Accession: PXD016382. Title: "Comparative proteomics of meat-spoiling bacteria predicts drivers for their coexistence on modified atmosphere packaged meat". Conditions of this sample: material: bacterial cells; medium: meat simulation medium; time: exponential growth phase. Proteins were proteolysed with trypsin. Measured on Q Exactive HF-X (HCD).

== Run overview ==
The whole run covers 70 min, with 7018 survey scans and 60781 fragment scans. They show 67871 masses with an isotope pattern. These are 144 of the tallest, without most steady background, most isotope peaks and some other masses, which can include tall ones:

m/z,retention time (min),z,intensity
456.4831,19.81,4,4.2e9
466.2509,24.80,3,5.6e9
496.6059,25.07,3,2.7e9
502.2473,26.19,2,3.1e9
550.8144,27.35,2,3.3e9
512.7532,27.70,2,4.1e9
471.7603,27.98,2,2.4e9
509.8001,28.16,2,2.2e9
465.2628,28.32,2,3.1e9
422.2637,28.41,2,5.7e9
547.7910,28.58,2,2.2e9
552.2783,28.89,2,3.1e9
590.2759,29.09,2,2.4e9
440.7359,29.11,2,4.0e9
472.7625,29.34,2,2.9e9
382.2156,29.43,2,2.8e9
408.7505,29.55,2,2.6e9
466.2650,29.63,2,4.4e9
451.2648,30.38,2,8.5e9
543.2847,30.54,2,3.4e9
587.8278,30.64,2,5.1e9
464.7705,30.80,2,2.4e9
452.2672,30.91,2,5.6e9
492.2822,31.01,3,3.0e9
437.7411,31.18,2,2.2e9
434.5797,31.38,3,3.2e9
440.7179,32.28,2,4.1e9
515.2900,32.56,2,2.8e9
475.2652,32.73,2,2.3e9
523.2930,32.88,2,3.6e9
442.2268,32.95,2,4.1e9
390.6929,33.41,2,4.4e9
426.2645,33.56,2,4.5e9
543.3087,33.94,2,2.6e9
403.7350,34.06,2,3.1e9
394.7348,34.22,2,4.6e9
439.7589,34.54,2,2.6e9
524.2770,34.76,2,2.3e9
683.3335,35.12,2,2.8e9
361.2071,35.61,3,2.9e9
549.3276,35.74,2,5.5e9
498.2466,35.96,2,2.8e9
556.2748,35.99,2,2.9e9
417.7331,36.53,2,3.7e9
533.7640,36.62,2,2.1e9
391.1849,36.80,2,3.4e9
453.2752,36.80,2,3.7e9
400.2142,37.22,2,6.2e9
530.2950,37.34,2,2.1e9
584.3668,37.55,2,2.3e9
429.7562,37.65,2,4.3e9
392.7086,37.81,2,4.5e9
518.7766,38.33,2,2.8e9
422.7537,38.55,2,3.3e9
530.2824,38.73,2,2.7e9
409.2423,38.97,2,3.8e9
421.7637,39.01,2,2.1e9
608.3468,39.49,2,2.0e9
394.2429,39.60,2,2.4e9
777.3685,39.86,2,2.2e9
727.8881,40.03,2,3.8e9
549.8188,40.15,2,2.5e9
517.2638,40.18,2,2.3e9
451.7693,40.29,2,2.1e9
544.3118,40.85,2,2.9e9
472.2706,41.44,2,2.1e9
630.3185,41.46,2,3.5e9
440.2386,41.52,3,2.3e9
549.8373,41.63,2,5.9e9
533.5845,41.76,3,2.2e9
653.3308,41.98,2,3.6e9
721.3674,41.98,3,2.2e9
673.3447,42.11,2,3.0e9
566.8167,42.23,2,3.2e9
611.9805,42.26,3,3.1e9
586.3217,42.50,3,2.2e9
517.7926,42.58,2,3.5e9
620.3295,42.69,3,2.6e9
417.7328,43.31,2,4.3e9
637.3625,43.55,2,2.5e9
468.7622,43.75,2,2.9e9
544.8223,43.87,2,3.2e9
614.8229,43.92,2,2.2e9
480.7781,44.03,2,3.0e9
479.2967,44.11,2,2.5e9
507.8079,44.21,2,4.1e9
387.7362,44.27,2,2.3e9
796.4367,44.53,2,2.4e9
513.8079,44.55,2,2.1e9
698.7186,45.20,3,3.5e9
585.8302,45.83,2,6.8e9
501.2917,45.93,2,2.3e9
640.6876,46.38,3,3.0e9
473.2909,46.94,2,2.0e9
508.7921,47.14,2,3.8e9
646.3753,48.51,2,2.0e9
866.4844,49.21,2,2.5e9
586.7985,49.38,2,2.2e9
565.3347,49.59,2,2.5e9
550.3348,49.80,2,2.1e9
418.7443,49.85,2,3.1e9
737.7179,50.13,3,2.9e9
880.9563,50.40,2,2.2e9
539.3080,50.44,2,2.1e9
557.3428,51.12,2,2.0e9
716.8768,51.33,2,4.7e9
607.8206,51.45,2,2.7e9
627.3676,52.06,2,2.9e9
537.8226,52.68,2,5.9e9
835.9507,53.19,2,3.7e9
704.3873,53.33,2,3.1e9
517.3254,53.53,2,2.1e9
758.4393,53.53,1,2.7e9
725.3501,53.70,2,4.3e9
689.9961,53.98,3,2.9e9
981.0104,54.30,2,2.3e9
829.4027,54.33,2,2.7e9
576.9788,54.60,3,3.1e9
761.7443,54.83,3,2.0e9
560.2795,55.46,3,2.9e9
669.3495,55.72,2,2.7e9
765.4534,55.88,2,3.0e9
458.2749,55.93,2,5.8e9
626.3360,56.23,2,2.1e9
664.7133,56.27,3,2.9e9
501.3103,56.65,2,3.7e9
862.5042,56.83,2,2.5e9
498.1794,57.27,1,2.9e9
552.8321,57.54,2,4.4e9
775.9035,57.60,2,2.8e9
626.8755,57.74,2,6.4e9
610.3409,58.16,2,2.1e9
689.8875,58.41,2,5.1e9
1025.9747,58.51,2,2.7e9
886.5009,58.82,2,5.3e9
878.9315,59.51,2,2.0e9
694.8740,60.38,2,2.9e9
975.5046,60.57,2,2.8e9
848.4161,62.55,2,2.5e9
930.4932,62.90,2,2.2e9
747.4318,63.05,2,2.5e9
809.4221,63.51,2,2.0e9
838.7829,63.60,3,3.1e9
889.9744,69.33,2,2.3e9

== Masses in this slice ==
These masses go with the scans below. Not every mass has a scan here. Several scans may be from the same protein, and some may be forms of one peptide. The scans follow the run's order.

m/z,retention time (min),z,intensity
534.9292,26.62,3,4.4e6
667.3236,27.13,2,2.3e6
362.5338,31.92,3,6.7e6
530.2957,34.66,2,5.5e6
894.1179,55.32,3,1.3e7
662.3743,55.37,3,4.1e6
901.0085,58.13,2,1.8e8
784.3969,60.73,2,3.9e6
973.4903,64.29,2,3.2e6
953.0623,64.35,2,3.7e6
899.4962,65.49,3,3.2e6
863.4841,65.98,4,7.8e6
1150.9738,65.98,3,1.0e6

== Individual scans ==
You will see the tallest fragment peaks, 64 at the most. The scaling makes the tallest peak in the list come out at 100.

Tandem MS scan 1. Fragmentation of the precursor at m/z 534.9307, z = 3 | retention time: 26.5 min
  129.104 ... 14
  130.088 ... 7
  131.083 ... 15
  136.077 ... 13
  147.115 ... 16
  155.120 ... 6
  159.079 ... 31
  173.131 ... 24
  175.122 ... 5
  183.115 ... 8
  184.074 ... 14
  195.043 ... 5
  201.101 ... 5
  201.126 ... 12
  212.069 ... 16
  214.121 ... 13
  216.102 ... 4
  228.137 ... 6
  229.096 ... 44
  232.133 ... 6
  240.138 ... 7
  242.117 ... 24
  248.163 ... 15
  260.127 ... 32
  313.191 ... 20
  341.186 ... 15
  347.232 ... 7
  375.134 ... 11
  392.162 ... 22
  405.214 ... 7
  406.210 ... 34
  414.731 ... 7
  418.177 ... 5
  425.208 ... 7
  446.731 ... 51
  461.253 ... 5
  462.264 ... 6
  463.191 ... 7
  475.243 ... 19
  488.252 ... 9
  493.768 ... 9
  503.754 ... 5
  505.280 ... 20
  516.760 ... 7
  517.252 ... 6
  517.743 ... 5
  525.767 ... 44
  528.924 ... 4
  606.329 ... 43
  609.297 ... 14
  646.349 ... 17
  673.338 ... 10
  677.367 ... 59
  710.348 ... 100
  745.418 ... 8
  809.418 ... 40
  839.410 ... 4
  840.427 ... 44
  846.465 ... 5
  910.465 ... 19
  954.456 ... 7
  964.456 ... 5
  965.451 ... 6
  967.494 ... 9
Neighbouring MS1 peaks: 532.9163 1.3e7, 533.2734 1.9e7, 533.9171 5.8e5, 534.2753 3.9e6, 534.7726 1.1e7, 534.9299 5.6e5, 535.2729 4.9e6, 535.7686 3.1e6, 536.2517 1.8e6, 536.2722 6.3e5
Annotated peaks: nothing assigned
Possible sequences: unassigned

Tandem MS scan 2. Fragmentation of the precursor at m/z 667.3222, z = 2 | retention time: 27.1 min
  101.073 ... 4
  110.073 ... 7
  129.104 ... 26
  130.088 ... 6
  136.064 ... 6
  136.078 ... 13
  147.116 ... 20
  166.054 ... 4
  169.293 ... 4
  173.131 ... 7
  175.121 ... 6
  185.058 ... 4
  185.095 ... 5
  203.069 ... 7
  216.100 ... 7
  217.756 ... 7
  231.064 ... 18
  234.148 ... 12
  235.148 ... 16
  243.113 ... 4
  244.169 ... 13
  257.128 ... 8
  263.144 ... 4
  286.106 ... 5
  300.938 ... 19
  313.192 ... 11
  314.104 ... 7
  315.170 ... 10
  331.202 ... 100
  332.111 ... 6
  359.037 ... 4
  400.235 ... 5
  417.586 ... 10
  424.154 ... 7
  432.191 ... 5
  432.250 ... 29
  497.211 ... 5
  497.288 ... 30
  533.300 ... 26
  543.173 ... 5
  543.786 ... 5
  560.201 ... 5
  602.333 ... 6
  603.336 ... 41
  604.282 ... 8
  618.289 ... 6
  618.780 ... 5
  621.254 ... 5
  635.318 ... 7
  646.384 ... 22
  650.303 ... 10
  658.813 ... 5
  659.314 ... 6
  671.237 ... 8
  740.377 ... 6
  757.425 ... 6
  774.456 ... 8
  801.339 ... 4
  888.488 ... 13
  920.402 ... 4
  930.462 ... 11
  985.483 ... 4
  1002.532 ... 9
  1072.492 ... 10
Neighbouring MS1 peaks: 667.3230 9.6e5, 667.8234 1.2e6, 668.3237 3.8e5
Annotated peaks:
| m/z | ion |
|---|---|
| 147.116 | y1 |
| 234.148 | y2 |
| 331.202 | y3 |
| 432.250 | y4 |
| 533.300 | y5 |
| 646.384 | y6 |
| 888.488 | y8 |
| 1002.532 | y9 |
| 231.064 | b2 |
| 332.111 | b3 |
| 560.201 | b5 |
| 801.339 | b7 |
| 129.104 | y1-H2O |
| 130.088 | y1-NH3 |
| 313.192 | y3-H2O |
| 543.786 | y10-NH3 2+ |
| 314.104 | b3-H2O |
| 543.173 | b5-NH3 |
| 671.237 | b6-NH3 |
| 203.069 | a2 |
| 658.813 | precursor-NH3 2+ |
| 185.095 | internal PS |
| 216.100 | internal TN |
| 243.113 | internal NQ |
| 101.073 | imm. Q |
| 659.314 | precursor-NH3 2+ M+1 |
Possible sequences:
1) DDTNNQITTPSK (very high, 99%)

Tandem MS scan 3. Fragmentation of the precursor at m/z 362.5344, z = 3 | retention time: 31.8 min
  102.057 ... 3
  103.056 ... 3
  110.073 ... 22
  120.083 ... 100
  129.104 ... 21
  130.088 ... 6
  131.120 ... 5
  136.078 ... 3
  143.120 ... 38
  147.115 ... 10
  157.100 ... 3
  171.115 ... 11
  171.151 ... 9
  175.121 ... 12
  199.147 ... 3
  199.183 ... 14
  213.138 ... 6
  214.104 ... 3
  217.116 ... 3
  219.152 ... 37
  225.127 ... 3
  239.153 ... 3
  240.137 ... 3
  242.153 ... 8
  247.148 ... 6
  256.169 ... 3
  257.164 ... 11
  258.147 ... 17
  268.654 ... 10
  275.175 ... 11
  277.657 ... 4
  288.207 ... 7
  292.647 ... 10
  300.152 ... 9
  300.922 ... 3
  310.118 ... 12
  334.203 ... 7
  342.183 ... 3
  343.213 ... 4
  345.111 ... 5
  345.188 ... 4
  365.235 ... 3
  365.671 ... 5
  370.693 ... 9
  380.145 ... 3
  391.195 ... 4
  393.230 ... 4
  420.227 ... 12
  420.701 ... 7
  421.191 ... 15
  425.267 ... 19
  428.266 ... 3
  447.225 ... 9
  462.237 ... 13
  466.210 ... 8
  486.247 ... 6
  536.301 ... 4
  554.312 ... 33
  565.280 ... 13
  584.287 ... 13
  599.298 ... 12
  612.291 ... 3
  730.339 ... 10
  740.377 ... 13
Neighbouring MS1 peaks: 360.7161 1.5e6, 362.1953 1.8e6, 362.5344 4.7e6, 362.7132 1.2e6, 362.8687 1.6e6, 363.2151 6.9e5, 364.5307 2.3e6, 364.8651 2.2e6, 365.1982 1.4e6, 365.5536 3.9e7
Annotated peaks:
| m/z | ion |
|---|---|
| 147.115 | y1 |
| 275.175 | y2 |
| 447.225 | y4 |
| 584.287 | y5 |
| 292.647 | y5 2+ |
| 342.183 | y6 2+ |
| 740.377 | y7 |
| 370.693 | y7 2+ |
| 420.227 | y8 2+ |
| 247.148 | b2 |
| 129.104 | y1-H2O |
| 130.088 | y1-NH3 |
| 257.164 | y2-H2O |
| 258.147 | y2-NH3 |
| 219.152 | a2 |
| 157.100 | internal VG |
| 171.151 | internal VV-CO |
| 199.147 | internal VV |
| 256.169 | internal VVG |
| 310.118 | internal HGD |
| 393.230 | internal VGVH |
| 110.073 | imm. H |
| 120.083 | imm. F |
Possible sequences:
1) FVVGVHGDQK (very high, 99%)

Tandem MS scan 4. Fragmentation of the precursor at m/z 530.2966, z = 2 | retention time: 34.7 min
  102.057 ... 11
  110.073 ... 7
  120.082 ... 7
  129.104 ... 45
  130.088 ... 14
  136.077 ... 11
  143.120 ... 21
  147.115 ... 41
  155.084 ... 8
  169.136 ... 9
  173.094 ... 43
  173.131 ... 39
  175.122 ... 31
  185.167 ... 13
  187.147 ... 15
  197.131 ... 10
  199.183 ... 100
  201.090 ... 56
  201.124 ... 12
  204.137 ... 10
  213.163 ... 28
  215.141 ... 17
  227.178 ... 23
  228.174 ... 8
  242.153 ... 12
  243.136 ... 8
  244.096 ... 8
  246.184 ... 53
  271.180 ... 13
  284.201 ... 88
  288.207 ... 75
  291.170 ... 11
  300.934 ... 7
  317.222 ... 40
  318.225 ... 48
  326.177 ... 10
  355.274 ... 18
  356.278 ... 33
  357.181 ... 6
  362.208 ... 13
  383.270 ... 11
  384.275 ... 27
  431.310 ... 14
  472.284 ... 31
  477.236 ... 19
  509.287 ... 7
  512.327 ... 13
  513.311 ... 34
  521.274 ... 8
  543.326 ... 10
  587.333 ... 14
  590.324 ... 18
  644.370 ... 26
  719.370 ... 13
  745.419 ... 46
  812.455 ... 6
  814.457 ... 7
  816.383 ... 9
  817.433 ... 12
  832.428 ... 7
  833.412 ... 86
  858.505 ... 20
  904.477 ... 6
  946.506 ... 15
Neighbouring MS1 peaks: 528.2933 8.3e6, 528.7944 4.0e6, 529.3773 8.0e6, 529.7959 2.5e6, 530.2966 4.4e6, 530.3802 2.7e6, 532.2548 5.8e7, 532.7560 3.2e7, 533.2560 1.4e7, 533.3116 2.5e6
Annotated peaks:
| m/z | ion |
|---|---|
| 147.115 | y1 |
| 362.208 | y3 |
| 477.236 | y4 |
| 590.324 | y5 |
| 719.370 | y6 |
| 833.412 | y7 |
| 227.178 | b2 |
| 129.104 | y1-H2O |
| 130.088 | y1-NH3 |
| 816.383 | y7-NH3 |
| 199.183 | a2 |
| 357.181 | internal INE |
| 102.057 | imm. E |
Possible sequences:
1) LINELDSQK (very high, 98%)

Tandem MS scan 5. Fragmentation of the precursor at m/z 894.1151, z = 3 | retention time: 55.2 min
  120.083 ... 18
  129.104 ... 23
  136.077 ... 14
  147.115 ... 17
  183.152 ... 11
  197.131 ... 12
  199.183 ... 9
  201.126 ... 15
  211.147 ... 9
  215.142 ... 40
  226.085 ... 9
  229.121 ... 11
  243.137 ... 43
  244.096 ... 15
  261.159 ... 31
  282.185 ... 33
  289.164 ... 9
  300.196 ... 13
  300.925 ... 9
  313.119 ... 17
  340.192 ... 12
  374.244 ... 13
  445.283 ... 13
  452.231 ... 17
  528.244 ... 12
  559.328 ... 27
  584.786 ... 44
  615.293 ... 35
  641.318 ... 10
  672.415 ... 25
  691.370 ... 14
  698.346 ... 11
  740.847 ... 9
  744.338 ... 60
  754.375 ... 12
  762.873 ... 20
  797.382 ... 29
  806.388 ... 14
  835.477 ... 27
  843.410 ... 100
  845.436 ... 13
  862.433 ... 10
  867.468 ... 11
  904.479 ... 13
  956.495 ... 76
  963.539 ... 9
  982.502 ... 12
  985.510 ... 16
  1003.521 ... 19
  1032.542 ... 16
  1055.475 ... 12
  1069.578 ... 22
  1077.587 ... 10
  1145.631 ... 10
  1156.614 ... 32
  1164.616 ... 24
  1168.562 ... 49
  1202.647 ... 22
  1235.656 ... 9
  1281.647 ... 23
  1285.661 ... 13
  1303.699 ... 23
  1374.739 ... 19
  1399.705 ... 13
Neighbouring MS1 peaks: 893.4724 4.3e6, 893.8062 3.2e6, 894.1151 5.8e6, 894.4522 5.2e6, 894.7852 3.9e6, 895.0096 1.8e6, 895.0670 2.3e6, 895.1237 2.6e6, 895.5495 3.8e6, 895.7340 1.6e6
Annotated peaks:
| m/z | ion |
|---|---|
| 289.164 | y2 |
| 452.231 | y3 |
| 615.293 | y4 |
| 744.338 | y5 |
| 843.410 | y6 |
| 956.495 | y7 |
| 1069.578 | y8 |
| 1156.614 | y9 |
| 1285.661 | y10 |
| 1399.705 | y11 |
| 211.147 | b2 |
| 340.192 | b3 |
| 754.375 | b6 |
| 867.468 | b7 |
| 982.502 | b8 |
| 1168.562 | b10 |
| 584.786 | b10 2+ |
| 1281.647 | b11 |
| 698.346 | b12 2+ |
| 762.873 | b13 2+ |
| 806.388 | b14 2+ |
| 797.382 | b14-H2O 2+ |
| 183.152 | a2 |
| 201.126 | internal SL |
| 226.085 | internal NE-H2O |
| 229.121 | internal LD |
| 244.096 | internal NE |
| 136.077 | imm. Y |
Possible sequences:
1) LPEREELDADINESLIVEYYNR (high, 90%)
Looks chimeric with: ELIDEQKFPIETASNQYLNALNK [z=3] - y1 147.115, b2 243.137, y2 261.159, y3 374.244, y4 445.283, y5 559.328, y6 672.415, y7 835.477, y8 963.539, b8 1003.521, y9 1077.587, y10 1164.616, y11 1235.656

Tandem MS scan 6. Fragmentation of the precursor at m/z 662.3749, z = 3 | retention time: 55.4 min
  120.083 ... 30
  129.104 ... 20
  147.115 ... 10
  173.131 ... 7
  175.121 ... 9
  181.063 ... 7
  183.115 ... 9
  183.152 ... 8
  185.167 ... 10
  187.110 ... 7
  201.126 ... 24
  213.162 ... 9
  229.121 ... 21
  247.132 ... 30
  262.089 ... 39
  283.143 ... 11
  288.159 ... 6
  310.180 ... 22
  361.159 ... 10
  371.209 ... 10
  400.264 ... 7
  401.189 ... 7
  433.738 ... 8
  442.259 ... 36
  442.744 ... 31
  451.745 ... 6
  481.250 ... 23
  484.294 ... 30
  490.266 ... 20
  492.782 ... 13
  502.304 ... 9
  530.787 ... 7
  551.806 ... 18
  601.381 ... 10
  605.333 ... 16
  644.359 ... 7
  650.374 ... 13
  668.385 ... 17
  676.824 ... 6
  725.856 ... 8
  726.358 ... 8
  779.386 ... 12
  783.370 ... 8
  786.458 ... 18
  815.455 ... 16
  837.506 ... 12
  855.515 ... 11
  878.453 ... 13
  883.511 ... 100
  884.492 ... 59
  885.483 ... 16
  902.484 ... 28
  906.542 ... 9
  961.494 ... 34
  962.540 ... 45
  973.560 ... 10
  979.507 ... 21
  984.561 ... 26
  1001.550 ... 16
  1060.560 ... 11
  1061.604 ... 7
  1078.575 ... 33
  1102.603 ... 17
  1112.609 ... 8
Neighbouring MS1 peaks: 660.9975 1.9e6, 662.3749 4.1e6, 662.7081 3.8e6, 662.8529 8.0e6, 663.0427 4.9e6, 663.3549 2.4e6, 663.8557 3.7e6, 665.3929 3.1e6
Annotated peaks:
| m/z | ion |
|---|---|
| 175.121 | y1 |
| 502.304 | y4 |
| 786.458 | y7 |
| 883.511 | y8 |
| 442.259 | y8 2+ |
| 984.561 | y9 |
| 492.782 | y9 2+ |
| 371.209 | b3 |
| 484.294 | b4 |
| 668.385 | b6 |
| 815.455 | b7 |
| 902.484 | b8 |
| 451.745 | b8 2+ |
| 1001.550 | b9 |
| 1102.603 | b10 |
| 551.806 | b10 2+ |
| 650.374 | b6-H2O |
| 442.744 | b8-H2O 2+ |
| 973.560 | a9 |
| 283.143 | internal PGQ |
| 288.159 | internal SVT |
| 120.083 | imm. F |
Possible sequences:
1) RVDIPSFSVTPGQVIS(fo)VR (high, 85%)

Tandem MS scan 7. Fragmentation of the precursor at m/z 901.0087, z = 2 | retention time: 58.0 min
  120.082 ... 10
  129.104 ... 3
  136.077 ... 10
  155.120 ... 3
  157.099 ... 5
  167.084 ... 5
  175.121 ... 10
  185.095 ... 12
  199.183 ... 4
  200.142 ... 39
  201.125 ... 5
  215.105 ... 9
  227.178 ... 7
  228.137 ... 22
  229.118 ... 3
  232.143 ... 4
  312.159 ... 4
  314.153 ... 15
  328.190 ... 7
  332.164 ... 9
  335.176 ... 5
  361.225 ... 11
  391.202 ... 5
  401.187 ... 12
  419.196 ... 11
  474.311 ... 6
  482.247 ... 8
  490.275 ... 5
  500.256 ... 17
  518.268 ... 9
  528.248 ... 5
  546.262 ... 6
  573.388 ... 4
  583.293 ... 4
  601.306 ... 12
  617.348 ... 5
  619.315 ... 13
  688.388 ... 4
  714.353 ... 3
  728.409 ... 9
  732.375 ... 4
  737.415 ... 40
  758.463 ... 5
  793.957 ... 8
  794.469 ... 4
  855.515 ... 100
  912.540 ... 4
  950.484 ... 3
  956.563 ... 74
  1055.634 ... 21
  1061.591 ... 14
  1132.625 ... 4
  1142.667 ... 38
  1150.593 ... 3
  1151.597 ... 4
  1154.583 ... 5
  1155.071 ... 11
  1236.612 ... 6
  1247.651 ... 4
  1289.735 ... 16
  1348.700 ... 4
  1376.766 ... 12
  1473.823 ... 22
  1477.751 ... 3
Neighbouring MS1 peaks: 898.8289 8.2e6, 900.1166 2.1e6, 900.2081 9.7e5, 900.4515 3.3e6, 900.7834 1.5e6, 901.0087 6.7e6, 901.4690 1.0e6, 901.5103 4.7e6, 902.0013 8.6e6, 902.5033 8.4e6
Annotated peaks:
| m/z | ion |
|---|---|
| 175.121 | y1 |
| 361.225 | y3 |
| 474.311 | y4 |
| 758.463 | y7 |
| 855.515 | y8 |
| 956.563 | y9 |
| 1055.634 | y10 |
| 1142.667 | y11 |
| 1289.735 | y12 |
| 1376.766 | y13 |
| 1473.823 | y14 |
| 737.415 | y14 2+ |
| 793.957 | y15 2+ |
| 215.105 | b2 |
| 328.190 | b3 |
| 728.409 | y14-H2O 2+ |
| 157.099 | internal PS-CO |
| 167.084 | internal PS-H2O |
| 185.095 | internal PS |
| 200.142 | internal QV-CO |
| 201.125 | internal VT |
| 228.137 | internal QV |
| 314.153 | internal PSF-H2O |
| 332.164 | internal PSF |
| 419.196 | internal PSFS |
| 518.268 | internal PSFSV |
| 619.315 | internal PSFSVT |
| 120.082 | imm. F |
Possible sequences:
1) VDIPSFSVTPGQVISVR (very high, 99%)
Looks chimeric with: LLVETDAPYLAPTPFR [z=2] - b2 227.178, y5 617.348, y6 688.388, y9 1061.591, y10 1132.625, y11 1247.651, y12 1348.700, y13 1477.751

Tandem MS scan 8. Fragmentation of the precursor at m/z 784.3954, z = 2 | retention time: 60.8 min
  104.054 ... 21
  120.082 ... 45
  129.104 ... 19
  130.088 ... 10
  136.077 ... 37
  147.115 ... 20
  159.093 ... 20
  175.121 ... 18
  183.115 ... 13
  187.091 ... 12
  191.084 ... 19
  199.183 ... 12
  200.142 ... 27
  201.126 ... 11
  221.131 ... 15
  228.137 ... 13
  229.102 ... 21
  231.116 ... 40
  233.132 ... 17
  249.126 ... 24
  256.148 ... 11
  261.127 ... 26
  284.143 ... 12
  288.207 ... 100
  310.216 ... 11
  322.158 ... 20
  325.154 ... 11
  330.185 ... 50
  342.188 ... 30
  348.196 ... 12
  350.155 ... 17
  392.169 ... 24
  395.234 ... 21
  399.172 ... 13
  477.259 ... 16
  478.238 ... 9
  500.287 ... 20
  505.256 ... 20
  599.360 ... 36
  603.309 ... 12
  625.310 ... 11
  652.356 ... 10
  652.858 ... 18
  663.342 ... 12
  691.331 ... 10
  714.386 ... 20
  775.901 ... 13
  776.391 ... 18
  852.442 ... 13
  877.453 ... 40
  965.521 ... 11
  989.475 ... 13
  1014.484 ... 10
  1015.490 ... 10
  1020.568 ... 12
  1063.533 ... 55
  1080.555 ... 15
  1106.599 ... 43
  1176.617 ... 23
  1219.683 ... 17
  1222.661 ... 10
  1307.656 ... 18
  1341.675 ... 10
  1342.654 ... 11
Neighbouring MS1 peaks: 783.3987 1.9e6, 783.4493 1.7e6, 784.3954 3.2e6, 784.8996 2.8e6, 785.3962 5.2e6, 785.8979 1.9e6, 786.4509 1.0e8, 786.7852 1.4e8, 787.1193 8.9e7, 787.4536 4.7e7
Annotated peaks:
| m/z | ion |
|---|---|
| 175.121 | y1 |
| 288.207 | y2 |
| 500.287 | y4 |
| 599.360 | y5 |
| 714.386 | y6 |
| 877.453 | y7 |
| 1063.533 | y8 |
| 1176.617 | y9 |
| 1307.656 | y10 |
| 261.127 | b2 |
| 392.169 | b3 |
| 505.256 | b4 |
| 691.331 | b5 |
| 233.132 | a2 |
| 477.259 | a4 |
| 663.342 | a5 |
| 342.188 | internal PML |
| 104.054 | imm. M |
| 136.077 | imm. Y |
| 159.093 | imm. W |
Possible sequences:
1) YPMLWYDVPDIR (very high, 99%)
Looks chimeric with: QVNFDLVQFAMEK [z=2] - y1 147.115, b2 228.137, y4 478.238, y5 625.310, y7 852.442, y8 965.521, y9 1080.555, y11 1341.675

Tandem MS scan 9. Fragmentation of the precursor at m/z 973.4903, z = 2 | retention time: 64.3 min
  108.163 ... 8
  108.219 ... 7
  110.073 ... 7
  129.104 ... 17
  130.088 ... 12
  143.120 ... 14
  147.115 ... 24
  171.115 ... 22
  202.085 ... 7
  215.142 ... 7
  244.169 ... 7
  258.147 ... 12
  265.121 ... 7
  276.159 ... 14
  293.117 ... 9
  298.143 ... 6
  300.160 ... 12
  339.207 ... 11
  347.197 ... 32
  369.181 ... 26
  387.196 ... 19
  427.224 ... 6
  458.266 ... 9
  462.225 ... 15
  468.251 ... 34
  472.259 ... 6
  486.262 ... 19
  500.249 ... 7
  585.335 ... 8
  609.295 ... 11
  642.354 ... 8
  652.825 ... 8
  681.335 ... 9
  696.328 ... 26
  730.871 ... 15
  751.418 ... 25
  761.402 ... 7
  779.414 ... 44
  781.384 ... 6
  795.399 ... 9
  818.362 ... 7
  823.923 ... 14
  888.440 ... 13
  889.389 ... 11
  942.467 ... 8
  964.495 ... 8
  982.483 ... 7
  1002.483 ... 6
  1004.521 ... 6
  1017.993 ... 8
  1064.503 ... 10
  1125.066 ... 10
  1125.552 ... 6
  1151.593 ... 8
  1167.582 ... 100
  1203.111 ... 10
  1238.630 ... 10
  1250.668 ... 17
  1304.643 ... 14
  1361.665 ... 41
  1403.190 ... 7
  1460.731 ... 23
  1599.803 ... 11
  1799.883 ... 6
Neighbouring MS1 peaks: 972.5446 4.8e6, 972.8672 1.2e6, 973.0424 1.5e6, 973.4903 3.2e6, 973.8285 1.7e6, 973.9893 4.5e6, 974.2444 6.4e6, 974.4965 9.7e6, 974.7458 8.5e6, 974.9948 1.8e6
Annotated peaks:
| m/z | ion |
|---|---|
| 147.115 | y1 |
| 276.159 | y2 |
| 347.197 | y3 |
| 462.225 | y4 |
| 609.295 | y5 |
| 696.328 | y6 |
| 795.399 | y7 |
| 942.467 | y8 |
| 1167.582 | y10 |
| 1304.643 | y11 |
| 652.825 | y11 2+ |
| 1361.665 | y12 |
| 681.335 | y12 2+ |
| 1460.731 | y13 |
| 730.871 | y13 2+ |
| 823.923 | y15 2+ |
| 888.440 | y16 2+ |
| 171.115 | b2 |
| 300.160 | b3 |
| 387.196 | b4 |
| 486.262 | b5 |
| 585.335 | b6 |
| 642.354 | b7 |
| 779.414 | b8 |
| 1004.521 | b10 |
| 1151.593 | b11 |
| 1250.668 | b12 |
| 1599.803 | b15 |
| 1799.883 | b17 |
| 129.104 | y1-H2O |
| 130.088 | y1-NH3 |
| 258.147 | y2-H2O |
| 369.181 | b4-H2O |
| 468.251 | b5-H2O |
| 761.402 | b8-H2O |
| 143.120 | a2 |
| 458.266 | a5 |
| 751.418 | a8 |
| 964.495 | precursor-H2O 2+ |
| 472.259 | internal PQFV |
| 110.073 | imm. H |
Possible sequences:
1) AVESVVGHPQFVSFDAEK (high, 90%)

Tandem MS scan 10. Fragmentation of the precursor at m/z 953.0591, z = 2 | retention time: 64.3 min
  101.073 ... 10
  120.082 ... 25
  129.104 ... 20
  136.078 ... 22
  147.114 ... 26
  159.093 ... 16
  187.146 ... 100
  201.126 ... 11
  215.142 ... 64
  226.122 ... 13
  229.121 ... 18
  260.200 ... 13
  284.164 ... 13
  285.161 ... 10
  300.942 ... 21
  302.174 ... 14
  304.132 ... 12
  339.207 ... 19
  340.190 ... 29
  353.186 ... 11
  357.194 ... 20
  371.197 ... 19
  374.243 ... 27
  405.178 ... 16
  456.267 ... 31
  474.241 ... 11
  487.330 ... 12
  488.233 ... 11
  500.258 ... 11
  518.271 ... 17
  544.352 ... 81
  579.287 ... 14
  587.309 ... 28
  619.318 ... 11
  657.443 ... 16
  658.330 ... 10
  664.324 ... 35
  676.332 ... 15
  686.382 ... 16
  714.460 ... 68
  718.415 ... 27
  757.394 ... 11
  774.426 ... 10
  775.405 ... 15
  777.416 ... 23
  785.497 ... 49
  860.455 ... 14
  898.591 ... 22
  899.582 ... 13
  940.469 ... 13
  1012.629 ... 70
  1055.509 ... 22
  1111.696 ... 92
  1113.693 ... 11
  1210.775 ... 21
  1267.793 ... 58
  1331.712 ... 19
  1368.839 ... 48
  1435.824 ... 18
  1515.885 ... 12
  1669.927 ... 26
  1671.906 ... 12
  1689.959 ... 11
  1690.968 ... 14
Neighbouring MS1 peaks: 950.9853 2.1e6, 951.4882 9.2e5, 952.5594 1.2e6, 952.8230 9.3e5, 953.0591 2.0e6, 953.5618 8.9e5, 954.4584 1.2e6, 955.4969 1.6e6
Annotated peaks:
| m/z | ion |
|---|---|
| 147.114 | y1 |
| 260.200 | y2 |
| 374.243 | y3 |
| 487.330 | y4 |
| 544.352 | y5 |
| 657.443 | y6 |
| 714.460 | y7 |
| 785.497 | y8 |
| 898.591 | y9 |
| 1012.629 | y10 |
| 1111.696 | y11 |
| 1210.775 | y12 |
| 1267.793 | y13 |
| 1368.839 | y14 |
| 1689.959 | y17 |
| 215.142 | b2 |
| 302.174 | b3 |
| 129.104 | y1-H2O |
| 284.164 | b3-H2O |
| 371.197 | b4-H2O |
| 518.271 | b5-H2O |
| 619.318 | b6-H2O |
| 676.332 | b7-H2O |
| 775.405 | b8-H2O |
| 187.146 | a2 |
| 201.126 | internal IS |
| 285.161 | internal GLN |
| 120.082 | imm. F |
| 1690.968 | y17 M+1 |
Possible sequences:
1) TISSFTGVVNLAGIGLNLK via the M+1 peak (very high, 99%)

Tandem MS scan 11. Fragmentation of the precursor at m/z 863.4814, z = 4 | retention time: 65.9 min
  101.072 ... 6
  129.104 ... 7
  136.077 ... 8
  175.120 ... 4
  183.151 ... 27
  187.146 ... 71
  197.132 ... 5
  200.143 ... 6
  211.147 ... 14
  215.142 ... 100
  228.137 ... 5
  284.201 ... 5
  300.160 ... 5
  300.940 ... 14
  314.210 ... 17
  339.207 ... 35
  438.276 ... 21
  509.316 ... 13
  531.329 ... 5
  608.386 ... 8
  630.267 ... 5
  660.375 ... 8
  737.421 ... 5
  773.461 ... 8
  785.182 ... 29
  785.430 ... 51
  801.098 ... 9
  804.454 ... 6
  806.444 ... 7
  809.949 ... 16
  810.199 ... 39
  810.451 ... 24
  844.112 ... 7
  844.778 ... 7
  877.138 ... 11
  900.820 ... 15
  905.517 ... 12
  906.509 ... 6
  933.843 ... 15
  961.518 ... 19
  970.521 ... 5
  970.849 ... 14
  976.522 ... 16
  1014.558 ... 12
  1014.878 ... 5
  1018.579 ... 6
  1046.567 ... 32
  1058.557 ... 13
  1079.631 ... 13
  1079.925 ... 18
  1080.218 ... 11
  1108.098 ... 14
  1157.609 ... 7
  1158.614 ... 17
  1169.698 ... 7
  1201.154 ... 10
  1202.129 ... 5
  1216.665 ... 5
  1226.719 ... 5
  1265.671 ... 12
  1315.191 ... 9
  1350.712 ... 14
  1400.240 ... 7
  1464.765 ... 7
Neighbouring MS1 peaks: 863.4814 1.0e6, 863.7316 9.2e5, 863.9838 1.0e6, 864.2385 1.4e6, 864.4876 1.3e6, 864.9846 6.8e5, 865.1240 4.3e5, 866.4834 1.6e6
Annotated peaks:
| m/z | ion |
|---|---|
| 175.120 | y1 |
| 531.329 | y5 |
| 660.375 | y6 |
| 773.461 | y7 |
| 1216.665 | y11 |
| 961.518 | y17 2+ |
| 1058.557 | y19 2+ |
| 1108.098 | y20 2+ |
| 1157.609 | y21 2+ |
| 1201.154 | y22 2+ |
| 801.098 | y22 3+ |
| 1265.671 | y23 2+ |
| 844.112 | y23 3+ |
| 1315.191 | y24 2+ |
| 877.138 | y24 3+ |
| 1350.712 | y25 2+ |
| 900.820 | y25 3+ |
| 1400.240 | y26 2+ |
| 933.843 | y26 3+ |
| 976.522 | y27 3+ |
| 1046.567 | y29 3+ |
| 785.182 | y29 4+ |
| 809.949 | y30 4+ |
| 215.142 | b2 |
| 314.210 | b3 |
| 197.132 | b2-H2O |
| 1202.129 | b23-H2O 2+ |
| 187.146 | a2 |
| 183.151 | internal PI-CO |
| 200.143 | internal QV-CO |
| 211.147 | internal PI |
| 228.137 | internal QV |
| 300.160 | internal AVE |
| 339.207 | internal PIQ |
| 438.276 | internal VPIQ |
| 509.316 | internal PIQVA |
| 608.386 | internal PIQVAV |
| 101.072 | imm. Q |
| 785.430 | y29 4+ M+1 |
| 810.199 | y30 4+ M+1 |
| 810.451 | y30 4+ M+2 |
Possible sequences:
1) TIVPIQVAVESVVGHPQFVSFDAEKLEGSLVR (very high, 99%)

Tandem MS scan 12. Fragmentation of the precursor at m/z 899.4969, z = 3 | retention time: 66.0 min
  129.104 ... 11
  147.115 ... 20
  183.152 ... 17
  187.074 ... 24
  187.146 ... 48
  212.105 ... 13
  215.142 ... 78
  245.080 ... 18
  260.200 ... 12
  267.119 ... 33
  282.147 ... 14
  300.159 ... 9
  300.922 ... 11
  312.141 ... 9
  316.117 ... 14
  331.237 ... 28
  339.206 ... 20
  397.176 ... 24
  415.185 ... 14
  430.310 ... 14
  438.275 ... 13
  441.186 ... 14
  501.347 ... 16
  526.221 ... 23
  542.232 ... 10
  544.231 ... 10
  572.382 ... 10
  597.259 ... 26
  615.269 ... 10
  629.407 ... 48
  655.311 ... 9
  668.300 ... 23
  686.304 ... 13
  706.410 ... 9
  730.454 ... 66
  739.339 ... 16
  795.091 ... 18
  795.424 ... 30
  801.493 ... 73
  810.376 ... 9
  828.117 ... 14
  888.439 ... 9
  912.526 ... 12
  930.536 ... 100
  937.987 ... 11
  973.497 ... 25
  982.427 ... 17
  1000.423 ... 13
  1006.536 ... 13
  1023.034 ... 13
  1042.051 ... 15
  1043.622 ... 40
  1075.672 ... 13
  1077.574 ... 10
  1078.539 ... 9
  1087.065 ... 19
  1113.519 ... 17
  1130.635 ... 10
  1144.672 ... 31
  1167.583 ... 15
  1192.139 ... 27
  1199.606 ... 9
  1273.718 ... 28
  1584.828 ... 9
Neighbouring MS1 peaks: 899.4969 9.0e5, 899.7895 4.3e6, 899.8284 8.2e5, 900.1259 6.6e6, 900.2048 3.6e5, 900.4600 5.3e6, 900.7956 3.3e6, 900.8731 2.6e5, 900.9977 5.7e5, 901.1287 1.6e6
Relative to scan 9, this peptide measures about 750.50 Da heavier. Shared peaks include scan 9's y1, y10 and y16 2+.
Annotated peaks:
| m/z | ion |
|---|---|
| 147.115 | y1 |
| 1167.583 | y10 |
| 888.439 | y16 2+ |
| 937.987 | y17 2+ |
| 973.497 | y18 2+ |
| 1023.034 | y19 2+ |
| 1087.065 | y20 2+ |
| 1192.139 | y22 2+ |
| 795.091 | y22 3+ |
| 828.117 | y23 3+ |
| 215.142 | b2 |
| 129.104 | y1-H2O |
| 187.146 | a2 |
| 795.424 | y22 3+ M+1 |
Possible sequences:
1) TIVPIQVAVESVVGHPQFVSFDAEK (high, 90%)

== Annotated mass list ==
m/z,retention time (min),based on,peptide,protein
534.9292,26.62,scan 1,unassigned,-
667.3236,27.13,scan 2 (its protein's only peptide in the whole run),DDTNNQITTPSK,Sulfate exporter family transporter (A0ABS7V0Y6) (rests on one peptide)
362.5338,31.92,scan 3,FVVGVHGDQK,nadD
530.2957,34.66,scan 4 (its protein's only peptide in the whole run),LINELDSQK,Response regulator transcription factor (A0AAW8RE28) (rests on one peptide)
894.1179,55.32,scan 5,LPEREELDADINESLIVEYYNR,rpsD
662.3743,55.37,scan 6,RVDIPSFSVTPGQVIS(fo)VR,rpsD
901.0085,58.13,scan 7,VDIPSFSVTPGQVISVR,rpsD
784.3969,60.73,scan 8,YPMLWYDVPDIR,nadD
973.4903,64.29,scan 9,AVESVVGHPQFVSFDAEK,rpsD
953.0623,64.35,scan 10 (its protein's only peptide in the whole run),TISSFTGVVNLAGIGLNLK via the M+1 peak,Sulfate exporter family transporter (A0ABS7V0Y6) (rests on one peptide)
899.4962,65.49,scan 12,TIVPIQVAVESVVGHPQFVSFDAEK,rpsD
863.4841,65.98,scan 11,TIVPIQVAVESVVGHPQFVSFDAEKLEGSLVR,rpsD
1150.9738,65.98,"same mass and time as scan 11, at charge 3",TIVPIQVAVESVVGHPQFVSFDAEKLEGSLVR,rpsD

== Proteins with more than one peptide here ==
- Scans 2 and 10: 2 peptides of Sulfate exporter family transporter (KIJ07_01100, A0ABS7V0Y6). These scans cover residues 235-246 and 279-297 of its 332 residues.
- Scans 3 and 8: 2 peptides of Probable nicotinate-nucleotide adenylyltransferase (nadD, A0AB35FX81). These scans cover residues 148-157 and 162-173 of its 212 residues.
- Scans 5, 6, 7, 9, 11 and 12: 6 peptides of Small ribosomal subunit protein uS4 (rpsD, A0AB35G0T1). These scans cover residues 126-143 and 148-201 of its 203 residues.